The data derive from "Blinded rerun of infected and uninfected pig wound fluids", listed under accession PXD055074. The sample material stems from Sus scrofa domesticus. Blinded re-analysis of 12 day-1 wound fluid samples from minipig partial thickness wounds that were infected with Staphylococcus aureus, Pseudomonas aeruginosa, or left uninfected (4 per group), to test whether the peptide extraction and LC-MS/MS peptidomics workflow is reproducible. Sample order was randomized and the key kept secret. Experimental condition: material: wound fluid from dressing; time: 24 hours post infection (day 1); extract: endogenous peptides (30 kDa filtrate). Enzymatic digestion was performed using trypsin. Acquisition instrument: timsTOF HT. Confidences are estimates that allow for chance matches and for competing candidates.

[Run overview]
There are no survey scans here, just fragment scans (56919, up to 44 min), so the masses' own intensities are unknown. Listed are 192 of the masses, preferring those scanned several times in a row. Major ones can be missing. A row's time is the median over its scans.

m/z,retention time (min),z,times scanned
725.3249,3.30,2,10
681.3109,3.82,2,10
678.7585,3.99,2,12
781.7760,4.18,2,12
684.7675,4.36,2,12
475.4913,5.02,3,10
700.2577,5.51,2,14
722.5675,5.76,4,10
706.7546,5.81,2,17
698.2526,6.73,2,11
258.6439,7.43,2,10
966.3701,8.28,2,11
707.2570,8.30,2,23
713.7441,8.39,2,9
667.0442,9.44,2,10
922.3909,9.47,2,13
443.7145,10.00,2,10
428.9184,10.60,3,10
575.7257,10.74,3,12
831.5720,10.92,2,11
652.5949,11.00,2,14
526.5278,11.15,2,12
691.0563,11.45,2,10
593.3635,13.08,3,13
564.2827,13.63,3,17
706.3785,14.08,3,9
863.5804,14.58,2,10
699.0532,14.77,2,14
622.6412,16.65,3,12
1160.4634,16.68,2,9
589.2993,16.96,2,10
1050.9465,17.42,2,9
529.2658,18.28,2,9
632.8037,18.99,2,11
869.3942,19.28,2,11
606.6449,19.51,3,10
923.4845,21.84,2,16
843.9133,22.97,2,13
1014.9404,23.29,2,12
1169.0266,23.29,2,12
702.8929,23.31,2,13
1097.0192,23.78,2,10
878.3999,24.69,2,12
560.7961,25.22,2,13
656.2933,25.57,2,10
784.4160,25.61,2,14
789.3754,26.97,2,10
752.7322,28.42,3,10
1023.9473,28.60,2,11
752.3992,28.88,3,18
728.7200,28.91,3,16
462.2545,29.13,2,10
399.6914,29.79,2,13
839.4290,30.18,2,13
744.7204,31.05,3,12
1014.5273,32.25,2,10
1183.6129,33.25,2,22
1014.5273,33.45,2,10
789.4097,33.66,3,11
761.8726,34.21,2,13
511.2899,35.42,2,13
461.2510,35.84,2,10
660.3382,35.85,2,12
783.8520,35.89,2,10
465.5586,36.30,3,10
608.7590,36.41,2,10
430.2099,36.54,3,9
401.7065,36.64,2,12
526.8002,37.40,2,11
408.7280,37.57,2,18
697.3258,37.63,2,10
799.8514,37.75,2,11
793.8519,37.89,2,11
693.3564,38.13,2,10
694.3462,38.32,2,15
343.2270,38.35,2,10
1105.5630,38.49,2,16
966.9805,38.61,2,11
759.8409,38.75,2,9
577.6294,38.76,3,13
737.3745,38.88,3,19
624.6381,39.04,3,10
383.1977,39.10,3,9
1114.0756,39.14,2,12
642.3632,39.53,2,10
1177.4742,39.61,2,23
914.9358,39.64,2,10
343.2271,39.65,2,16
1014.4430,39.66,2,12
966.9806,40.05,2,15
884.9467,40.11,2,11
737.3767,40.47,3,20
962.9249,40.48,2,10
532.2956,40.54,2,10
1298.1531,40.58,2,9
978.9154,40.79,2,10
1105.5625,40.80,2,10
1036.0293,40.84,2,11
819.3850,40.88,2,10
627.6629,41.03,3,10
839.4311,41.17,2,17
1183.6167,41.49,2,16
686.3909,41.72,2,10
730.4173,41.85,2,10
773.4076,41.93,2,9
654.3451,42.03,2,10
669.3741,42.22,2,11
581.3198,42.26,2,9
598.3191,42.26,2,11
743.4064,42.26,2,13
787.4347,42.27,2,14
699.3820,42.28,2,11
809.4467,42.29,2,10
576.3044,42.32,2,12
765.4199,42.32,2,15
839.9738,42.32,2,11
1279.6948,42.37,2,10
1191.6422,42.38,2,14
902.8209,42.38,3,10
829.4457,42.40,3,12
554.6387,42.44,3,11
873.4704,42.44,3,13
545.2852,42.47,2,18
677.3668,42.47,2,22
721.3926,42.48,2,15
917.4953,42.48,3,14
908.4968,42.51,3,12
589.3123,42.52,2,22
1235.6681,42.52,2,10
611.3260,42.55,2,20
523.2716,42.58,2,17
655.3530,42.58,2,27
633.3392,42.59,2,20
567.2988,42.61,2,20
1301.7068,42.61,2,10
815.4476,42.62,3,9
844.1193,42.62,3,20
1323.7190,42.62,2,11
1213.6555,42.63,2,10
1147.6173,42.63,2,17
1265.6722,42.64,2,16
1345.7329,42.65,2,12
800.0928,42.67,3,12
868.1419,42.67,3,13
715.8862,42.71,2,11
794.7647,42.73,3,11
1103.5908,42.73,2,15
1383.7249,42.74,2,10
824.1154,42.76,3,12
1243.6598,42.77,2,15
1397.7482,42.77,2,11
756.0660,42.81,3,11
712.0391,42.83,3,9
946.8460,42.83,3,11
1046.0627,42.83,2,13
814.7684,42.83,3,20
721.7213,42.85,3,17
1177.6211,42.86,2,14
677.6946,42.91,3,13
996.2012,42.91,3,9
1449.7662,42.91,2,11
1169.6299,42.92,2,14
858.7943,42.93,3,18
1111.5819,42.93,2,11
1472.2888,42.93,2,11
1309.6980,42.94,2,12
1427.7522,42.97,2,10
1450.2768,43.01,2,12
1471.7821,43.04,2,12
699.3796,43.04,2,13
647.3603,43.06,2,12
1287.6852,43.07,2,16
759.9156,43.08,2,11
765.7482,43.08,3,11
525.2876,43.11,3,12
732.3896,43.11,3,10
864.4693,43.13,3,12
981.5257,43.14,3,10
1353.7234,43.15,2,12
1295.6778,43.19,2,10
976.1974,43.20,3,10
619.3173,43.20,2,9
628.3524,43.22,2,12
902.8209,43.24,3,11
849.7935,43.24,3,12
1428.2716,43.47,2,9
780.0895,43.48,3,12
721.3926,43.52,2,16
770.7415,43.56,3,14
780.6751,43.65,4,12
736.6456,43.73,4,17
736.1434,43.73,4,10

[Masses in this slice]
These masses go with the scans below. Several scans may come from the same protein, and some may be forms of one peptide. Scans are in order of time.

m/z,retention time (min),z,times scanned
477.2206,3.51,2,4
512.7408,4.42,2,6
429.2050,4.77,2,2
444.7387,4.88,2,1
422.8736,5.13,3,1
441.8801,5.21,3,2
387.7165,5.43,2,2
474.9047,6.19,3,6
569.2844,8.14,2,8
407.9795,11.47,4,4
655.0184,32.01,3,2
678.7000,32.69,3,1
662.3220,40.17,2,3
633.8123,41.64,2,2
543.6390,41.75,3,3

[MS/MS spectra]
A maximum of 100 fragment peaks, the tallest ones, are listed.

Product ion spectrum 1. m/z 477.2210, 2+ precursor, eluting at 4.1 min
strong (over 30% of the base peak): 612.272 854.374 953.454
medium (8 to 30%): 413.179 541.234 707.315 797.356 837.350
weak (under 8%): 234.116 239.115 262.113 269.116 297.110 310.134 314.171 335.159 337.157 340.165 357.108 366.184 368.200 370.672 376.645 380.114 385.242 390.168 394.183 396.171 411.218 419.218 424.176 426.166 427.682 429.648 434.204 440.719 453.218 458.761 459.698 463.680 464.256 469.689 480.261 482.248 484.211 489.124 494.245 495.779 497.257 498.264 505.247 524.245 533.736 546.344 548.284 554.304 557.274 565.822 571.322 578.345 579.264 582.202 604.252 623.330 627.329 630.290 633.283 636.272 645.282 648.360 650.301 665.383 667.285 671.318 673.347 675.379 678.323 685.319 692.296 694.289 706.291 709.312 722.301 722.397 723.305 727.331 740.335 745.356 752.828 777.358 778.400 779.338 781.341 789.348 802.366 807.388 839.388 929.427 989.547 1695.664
Hits:
#1 VGGQAGAHGAE [confident, 99%]
Fragment matches: 413.179 = y4 | 484.211 = y5 | 541.234 = y6 | 612.272 = y7 | 740.335 = y8 | 370.672 = y8++ | 797.356 = y9 | 854.374 = y10 | 678.323 = b8 | 262.113 = y6-H2O++ | 723.305 = y8-NH3 | 779.338 = y9-H2O | 390.168 = y9-H2O++ | 837.350 = y10-NH3 | 453.218 = b6-NH3 | 524.245 = b7-NH3

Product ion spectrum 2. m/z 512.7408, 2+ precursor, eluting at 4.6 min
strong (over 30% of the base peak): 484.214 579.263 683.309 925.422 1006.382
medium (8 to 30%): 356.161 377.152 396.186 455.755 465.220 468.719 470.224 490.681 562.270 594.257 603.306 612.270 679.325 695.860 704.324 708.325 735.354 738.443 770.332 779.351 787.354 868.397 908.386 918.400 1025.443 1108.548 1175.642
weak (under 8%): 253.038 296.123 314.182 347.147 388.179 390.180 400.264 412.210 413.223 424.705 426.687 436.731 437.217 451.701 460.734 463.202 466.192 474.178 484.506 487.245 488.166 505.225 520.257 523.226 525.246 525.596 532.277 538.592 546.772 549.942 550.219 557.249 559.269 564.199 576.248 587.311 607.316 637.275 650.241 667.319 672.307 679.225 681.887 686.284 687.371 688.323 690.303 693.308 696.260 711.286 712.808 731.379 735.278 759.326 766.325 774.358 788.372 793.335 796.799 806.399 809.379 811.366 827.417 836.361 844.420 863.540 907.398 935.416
Relative to scan 1, the neutral mass is about 71.04 Da heavier. Moved by the same mass: that scan's y4 to 484.214 (y5 here), y6 to 612.270 (y7 here), y7 to 683.309 (y8 here), y8 to 811.366 (y9 here), y9 to 868.397 (y10 here).
Hits:
#1 VGGQAGAHGAEA [confident, 99%]
Fragment matches: 484.214 = y5 | 612.270 = y7 | 683.309 = y8 | 811.366 = y9 | 868.397 = y10 | 925.422 = y11 | 463.202 = y11++ | 735.354 = b9 | 806.399 = b10 | 935.416 = b11 | 594.257 = y7-H2O | 907.398 = y11-H2O | 908.386 = y11-NH3 | 396.186 = b5-NH3 | 788.372 = b10-H2O | 918.400 = b11-NH3

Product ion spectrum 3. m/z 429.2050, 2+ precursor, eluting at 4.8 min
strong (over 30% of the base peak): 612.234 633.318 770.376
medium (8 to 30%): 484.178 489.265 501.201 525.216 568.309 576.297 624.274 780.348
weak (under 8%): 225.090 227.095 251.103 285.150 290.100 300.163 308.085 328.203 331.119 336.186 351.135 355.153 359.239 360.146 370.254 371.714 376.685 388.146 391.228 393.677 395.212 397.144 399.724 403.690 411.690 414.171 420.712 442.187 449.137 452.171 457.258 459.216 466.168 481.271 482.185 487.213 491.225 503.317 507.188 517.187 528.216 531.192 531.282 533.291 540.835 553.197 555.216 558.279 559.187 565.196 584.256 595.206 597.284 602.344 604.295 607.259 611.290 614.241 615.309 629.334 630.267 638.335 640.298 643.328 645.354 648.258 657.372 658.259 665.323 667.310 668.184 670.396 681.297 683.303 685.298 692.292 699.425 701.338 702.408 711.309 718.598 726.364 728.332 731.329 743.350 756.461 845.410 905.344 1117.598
Hits:
#1 SHGSDQVK [confident, 99%]
Fragment matches: 489.265 = y4 | 576.297 = y5 | 633.318 = y6 | 770.376 = y7 | 484.178 = b5 | 612.234 = b6 | 711.309 = b7 | 615.309 = y6-H2O | 376.685 = y7-H2O++ | 466.168 = b5-H2O | 595.206 = b6-NH3 | 388.146 = int. GSDQ | 397.144 = int. HGSD

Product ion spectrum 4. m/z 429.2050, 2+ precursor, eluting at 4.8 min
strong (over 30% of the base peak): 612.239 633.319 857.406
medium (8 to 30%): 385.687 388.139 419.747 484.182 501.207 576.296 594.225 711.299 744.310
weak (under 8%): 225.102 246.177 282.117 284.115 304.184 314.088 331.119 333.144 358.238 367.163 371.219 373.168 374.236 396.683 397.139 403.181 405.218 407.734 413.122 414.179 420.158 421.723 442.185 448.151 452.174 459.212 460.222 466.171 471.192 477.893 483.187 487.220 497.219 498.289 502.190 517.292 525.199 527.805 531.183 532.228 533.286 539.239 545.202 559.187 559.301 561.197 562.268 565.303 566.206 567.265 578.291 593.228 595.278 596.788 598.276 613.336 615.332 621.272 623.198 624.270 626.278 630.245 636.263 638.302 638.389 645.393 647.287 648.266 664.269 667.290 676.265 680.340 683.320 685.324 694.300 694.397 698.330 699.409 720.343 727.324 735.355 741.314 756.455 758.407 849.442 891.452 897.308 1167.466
Same precursor as scan 3 and at about the same time. Recurring here: scan 3's b5, b6, b7, y5 and y6.
Hits:
#1 SHGSDQVK [confident, 98%]
Fragment matches: 246.177 = y2 | 374.236 = y3 | 576.296 = y5 | 633.319 = y6 | 385.687 = y7++ | 225.102 = b2 | 282.117 = b3 | 484.182 = b5 | 612.239 = b6 | 711.299 = b7 | 466.171 = b5-H2O | 594.225 = b6-H2O | 857.406 = parent

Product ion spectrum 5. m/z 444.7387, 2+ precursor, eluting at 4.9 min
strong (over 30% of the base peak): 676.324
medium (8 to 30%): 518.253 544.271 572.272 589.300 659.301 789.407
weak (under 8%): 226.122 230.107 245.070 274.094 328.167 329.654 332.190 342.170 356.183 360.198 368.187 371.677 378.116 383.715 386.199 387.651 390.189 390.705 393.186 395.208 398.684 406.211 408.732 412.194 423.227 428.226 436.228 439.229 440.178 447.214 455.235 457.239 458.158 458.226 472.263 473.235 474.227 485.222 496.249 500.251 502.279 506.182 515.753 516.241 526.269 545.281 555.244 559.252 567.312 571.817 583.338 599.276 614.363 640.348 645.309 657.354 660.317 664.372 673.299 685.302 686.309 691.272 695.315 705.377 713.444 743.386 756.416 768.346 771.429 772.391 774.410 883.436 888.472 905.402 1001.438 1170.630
Hits:
#1 VLSAADKAN [confident, 99%]
Fragment matches: 332.190 = y3 | 447.214 = y4 | 518.253 = y5 | 589.300 = y6 | 676.324 = y7 | 789.407 = y8 | 395.208 = y8++ | 756.416 = b8 | 500.251 = y5-H2O | 572.272 = y6-NH3 | 659.301 = y7-NH3 | 329.654 = y7-H2O++ | 772.391 = y8-NH3 | 386.199 = y8-H2O++ | 436.228 = parent-NH3++ | 888.472 = parent

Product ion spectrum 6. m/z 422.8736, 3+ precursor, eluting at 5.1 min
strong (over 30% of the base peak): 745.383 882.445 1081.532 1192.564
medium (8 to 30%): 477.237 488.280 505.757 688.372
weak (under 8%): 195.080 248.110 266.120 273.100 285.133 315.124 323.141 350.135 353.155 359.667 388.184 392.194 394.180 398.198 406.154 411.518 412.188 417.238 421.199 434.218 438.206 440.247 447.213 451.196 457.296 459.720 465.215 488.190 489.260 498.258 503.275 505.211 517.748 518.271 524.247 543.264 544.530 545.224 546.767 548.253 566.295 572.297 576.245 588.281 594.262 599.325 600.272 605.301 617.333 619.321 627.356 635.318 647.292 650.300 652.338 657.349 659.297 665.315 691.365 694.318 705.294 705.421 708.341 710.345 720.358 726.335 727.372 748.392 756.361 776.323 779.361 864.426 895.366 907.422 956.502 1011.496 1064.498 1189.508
Hits:
#1 GQAGAHGAEALER [confident, 99%]
Fragment matches: 417.238 = y3 | 488.280 = y4 | 617.333 = y5 | 688.372 = y6 | 745.383 = y7 | 882.445 = y8 | 477.237 = y9++ | 505.757 = y10++ | 1081.532 = y11 | 605.301 = y12++ | 650.300 = b8 | 546.767 = b12++ | 599.325 = y5-H2O | 727.372 = y7-H2O | 864.426 = y8-H2O | 1064.498 = y11-NH3 | 1192.564 = y12-NH3 | 505.211 = b6-NH3

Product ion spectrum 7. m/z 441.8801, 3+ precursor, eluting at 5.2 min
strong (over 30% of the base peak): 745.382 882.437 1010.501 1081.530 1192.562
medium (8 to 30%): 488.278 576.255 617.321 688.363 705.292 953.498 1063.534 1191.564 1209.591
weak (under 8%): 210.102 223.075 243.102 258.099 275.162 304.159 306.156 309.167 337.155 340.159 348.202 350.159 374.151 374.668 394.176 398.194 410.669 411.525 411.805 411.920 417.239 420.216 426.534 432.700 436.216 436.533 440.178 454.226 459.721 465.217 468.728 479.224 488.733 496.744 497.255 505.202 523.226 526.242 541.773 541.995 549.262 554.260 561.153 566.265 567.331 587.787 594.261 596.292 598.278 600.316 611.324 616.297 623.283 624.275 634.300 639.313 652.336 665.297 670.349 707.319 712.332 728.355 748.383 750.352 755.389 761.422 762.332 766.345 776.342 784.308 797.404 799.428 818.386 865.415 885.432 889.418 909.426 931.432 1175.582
Against scan 6, the neutral mass is about 57.02 Da heavier. Shared peaks include that scan's y3, y4, y5, y6, y7, y8 and y11. Moved by the same mass: scan 6's b8 to 707.319 (b9 here).
Hits:
#1 GGQAGAHGAEALER [confident, 99%]
Fragment matches: 304.159 = y2 | 417.239 = y3 | 488.278 = y4 | 617.321 = y5 | 309.167 = y5++ | 688.363 = y6 | 745.382 = y7 | 882.437 = y8 | 1010.501 = y10 | 1081.530 = y11 | 1209.591 = y12 | 707.319 = b9 | 670.349 = y6-H2O | 728.355 = y7-NH3 | 865.415 = y8-NH3 | 468.728 = y9-NH3++ | 496.744 = y10-H2O++ | 1063.534 = y11-H2O | 1191.564 = y12-H2O | 1192.562 = y12-NH3 | 596.292 = y12-H2O++ | 566.265 = b13-H2O++ | 436.216 = parent-NH3+++

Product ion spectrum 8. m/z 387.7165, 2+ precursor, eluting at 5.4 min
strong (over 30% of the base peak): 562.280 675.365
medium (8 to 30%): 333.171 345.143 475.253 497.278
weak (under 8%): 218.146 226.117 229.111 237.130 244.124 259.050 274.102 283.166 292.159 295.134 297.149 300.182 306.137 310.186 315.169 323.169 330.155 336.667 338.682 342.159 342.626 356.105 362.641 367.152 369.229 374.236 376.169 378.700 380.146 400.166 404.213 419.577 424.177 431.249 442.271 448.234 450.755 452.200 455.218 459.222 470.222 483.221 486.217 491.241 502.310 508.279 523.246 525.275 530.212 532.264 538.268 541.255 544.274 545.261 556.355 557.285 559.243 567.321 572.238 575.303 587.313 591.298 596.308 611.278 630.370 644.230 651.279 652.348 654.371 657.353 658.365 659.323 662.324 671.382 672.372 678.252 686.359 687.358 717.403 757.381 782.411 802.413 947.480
Relative to scan 5, the neutral mass is about 114.04 Da lighter. Shifted by that mass: scan 5's y3 to 218.146 (y2 here), y4 to 333.171 (y3 here), y5 to 404.213 (y4 here), y6 to 475.253 (y5 here), y7 to 562.280 (y6 here).
Hits:
#1 VLSAADKA [confident, 99%]
Fragment matches: 218.146 = y2 | 333.171 = y3 | 404.213 = y4 | 475.253 = y5 | 562.280 = y6 | 675.365 = y7 | 442.271 = b5 | 557.285 = b6 | 315.169 = y3-H2O | 544.274 = y6-H2O | 545.261 = y6-NH3 | 657.353 = y7-H2O

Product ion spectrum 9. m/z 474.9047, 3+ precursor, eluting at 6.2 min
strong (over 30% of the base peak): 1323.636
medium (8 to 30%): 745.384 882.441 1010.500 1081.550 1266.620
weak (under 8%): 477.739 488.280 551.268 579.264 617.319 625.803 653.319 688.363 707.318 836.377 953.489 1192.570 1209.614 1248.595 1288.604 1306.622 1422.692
Compared with scan 7, this peptide measures about 99.07 Da heavier. The peaks in common include scan 7's y4, y5, y6, y7, y8, y10 and y11.
Hits:
#1 VGGQAGAHGAEALER [confident, 99%]
Fragment matches: 488.280 = y4 | 617.319 = y5 | 688.363 = y6 | 745.384 = y7 | 882.441 = y8 | 953.489 = y9 | 1010.500 = y10 | 1081.550 = y11 | 1266.620 = y13 | 1323.636 = y14 | 1248.595 = b14 | 1192.570 = y12-NH3 | 1306.622 = y14-NH3 | 653.319 = y14-H2O++ | 551.268 = b13-H2O++

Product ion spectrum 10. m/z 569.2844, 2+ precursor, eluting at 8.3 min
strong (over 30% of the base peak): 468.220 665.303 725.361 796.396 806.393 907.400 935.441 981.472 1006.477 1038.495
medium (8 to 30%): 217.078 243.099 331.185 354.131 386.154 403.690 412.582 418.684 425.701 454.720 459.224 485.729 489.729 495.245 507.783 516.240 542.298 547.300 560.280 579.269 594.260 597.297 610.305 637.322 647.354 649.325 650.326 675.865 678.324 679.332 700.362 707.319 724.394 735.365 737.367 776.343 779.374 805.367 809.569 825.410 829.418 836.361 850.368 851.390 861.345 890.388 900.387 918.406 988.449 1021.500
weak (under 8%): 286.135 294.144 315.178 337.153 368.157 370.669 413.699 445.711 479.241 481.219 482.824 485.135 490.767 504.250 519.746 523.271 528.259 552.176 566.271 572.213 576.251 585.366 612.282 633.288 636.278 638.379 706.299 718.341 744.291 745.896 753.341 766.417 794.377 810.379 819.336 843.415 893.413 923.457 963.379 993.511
Against scan 2, this peptide measures about 113.09 Da heavier. Shared peaks include scan 2's b9 and b10. Shifted by that mass: scan 2's y5 to 597.297 (y6 here), y7 to 725.361 (y8 here), y8 to 796.396 (y9 here), y10 to 981.472 (y11 here), y11 to 1038.495 (y12 here).
Hits:
#1 VGGQAGAHGAEAL [confident, 99%]
Fragment matches: 597.297 = y6 | 725.361 = y8 | 796.396 = y9 | 981.472 = y11 | 1038.495 = y12 | 519.746 = y12++ | 678.324 = b8 | 735.365 = b9 | 806.393 = b10 | 935.441 = b11 | 468.220 = b11++ | 1006.477 = b12 | 650.326 = y7-H2O | 523.271 = b7-H2O | 718.341 = b9-NH3 | 918.406 = b11-NH3 | 459.224 = b11-H2O++ | 988.449 = b12-H2O | 560.280 = parent-H2O++

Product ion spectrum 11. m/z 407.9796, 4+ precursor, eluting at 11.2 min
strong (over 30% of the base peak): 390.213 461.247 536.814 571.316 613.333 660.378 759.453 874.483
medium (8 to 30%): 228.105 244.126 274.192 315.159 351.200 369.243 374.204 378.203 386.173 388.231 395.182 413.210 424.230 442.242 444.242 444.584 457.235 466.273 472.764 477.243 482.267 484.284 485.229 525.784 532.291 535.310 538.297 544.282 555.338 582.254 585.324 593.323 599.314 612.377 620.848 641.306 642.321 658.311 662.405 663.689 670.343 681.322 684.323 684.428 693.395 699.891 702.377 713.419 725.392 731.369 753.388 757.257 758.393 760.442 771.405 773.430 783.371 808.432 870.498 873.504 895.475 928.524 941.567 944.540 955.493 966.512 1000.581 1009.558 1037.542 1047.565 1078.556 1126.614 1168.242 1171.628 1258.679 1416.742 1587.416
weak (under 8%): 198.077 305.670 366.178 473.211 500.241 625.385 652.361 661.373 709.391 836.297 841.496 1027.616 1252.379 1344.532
Hits:
#1 VLSAADKANVKAAWGK [confident, 99%]
Fragment matches: 390.213 = y3 | 461.247 = y4 | 532.291 = y5 | 660.378 = y6 | 759.453 = y7 | 873.504 = y8 | 944.540 = y9 | 472.764 = y9++ | 536.814 = y10++ | 1258.679 = y12 | 1416.742 = y14 | 585.324 = y11-H2O++ | 620.848 = y12-H2O++ | 699.891 = y14-H2O++

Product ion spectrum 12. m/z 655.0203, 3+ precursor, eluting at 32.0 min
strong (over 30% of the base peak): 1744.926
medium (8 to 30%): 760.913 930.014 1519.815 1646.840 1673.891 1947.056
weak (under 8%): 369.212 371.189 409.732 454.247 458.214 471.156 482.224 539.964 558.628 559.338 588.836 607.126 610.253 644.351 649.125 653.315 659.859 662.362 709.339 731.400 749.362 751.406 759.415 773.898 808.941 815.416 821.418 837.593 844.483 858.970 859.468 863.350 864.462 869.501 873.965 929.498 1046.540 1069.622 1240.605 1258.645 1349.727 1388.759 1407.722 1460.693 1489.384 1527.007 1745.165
Hits: unassigned

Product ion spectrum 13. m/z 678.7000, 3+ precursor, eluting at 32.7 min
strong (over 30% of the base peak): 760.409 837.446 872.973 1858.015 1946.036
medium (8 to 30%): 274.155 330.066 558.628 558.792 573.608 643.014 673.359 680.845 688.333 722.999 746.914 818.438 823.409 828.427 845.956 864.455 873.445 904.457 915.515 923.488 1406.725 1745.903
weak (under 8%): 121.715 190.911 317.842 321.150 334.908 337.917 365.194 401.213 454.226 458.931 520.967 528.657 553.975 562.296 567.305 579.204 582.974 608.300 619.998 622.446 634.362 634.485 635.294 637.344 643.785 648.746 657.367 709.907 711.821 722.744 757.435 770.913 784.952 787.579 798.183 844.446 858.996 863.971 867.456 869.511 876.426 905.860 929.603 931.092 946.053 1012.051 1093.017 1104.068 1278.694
Hits: no peptide assigned

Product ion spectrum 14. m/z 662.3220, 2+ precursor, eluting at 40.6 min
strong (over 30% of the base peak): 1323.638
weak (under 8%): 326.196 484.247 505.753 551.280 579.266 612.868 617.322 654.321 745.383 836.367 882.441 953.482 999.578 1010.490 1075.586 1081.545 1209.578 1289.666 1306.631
Same neutral mass as scan 7, at another charge, but 35 min later. Shared peaks include scan 7's y5, y7, y8, y10, y11 and y12.
Hits:
#1 GGQAGAHGAEALER [confident, 99%]
Fragment matches: 617.322 = y5 | 745.383 = y7 | 882.441 = y8 | 953.482 = y9 | 1010.490 = y10 | 505.753 = y10++ | 1081.545 = y11 | 1209.578 = y12 | 579.266 = b7 | 836.367 = b10 | 1323.638 = parent

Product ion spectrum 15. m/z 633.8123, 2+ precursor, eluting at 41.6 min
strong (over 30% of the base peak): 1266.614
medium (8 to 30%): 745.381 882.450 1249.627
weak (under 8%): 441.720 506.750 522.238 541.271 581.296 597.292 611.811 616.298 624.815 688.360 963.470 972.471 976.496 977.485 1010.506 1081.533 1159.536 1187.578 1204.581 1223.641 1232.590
Same neutral mass as scan 6, in a different charge state, but 36 min later. Shared peaks include that scan's y6, y7, y8 and y11.
Hits:
#1 GQAGAHGAEALER [confident, 99%]
Fragment matches: 688.360 = y6 | 745.381 = y7 | 882.450 = y8 | 441.720 = y8++ | 1010.506 = y10 | 1081.533 = y11 | 541.271 = y11++ | 522.238 = b6 | 963.470 = b11 | 624.815 = parent-H2O++ | 1266.614 = parent

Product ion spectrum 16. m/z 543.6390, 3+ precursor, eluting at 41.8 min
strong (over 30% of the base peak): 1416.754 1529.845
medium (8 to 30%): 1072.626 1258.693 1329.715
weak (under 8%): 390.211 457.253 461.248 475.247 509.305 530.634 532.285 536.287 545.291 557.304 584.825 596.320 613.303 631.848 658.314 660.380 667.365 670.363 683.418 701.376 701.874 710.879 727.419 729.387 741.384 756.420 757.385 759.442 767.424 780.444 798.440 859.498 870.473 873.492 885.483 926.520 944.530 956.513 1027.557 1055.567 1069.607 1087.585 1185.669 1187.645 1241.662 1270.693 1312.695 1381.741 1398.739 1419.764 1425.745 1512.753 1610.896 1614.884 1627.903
Same neutral mass as scan 11, in a different charge state, but 31 min later. The peaks in common include that scan's y4, y5, y6, y7, y8, y9, y12 and y14.
Hits:
#1 VLSAADKANVKAAWGK [confident, 99%]
Fragment matches: 390.211 = y3 | 461.248 = y4 | 532.285 = y5 | 660.380 = y6 | 759.442 = y7 | 873.492 = y8 | 944.530 = y9 | 1072.626 = y10 | 1187.645 = y11 | 1258.693 = y12 | 1329.715 = y13 | 1416.754 = y14 | 1529.845 = y15 | 756.420 = b8 | 870.473 = b9 | 1241.662 = y12-NH3 | 1312.695 = y13-NH3 | 1398.739 = y14-H2O | 667.365 = b7-H2O | 457.253 = int. KAAW

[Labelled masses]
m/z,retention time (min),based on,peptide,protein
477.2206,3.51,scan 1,VGGQAGAHGAE,HBA (or a close relative)
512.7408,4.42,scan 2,VGGQAGAHGAEA,HBA (or a close relative)
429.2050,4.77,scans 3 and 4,SHGSDQVK,HBA (or a close relative)
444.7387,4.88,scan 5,VLSAADKAN,HBA (or a close relative)
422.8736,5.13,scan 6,GQAGAHGAEALER,HBA (or a close relative)
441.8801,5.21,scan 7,GGQAGAHGAEALER,HBA (or a close relative)
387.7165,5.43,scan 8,VLSAADKA,HBA (or a close relative)
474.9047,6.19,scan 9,VGGQAGAHGAEALER,HBA (or a close relative)
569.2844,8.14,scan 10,VGGQAGAHGAEAL,HBA (or a close relative)
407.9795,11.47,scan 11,VLSAADKANVKAAWGK,HBA (or a close relative)
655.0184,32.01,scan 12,unassigned,-
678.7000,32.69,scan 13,unassigned,-
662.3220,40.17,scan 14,GGQAGAHGAEALER,HBA (or a close relative)
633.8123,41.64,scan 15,GQAGAHGAEALER,HBA (or a close relative)
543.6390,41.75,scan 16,VLSAADKANVKAAWGK,HBA (or a close relative)

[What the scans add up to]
- Scans 1, 2, 3, 4, 5, 6, 7, 8, 9, 10, 11, 14, 15 and 16: 10 peptides of Hemoglobin subunit alpha (HBA, P01965). These scans cover residues 1-31 and 49-56 of its 141 residues.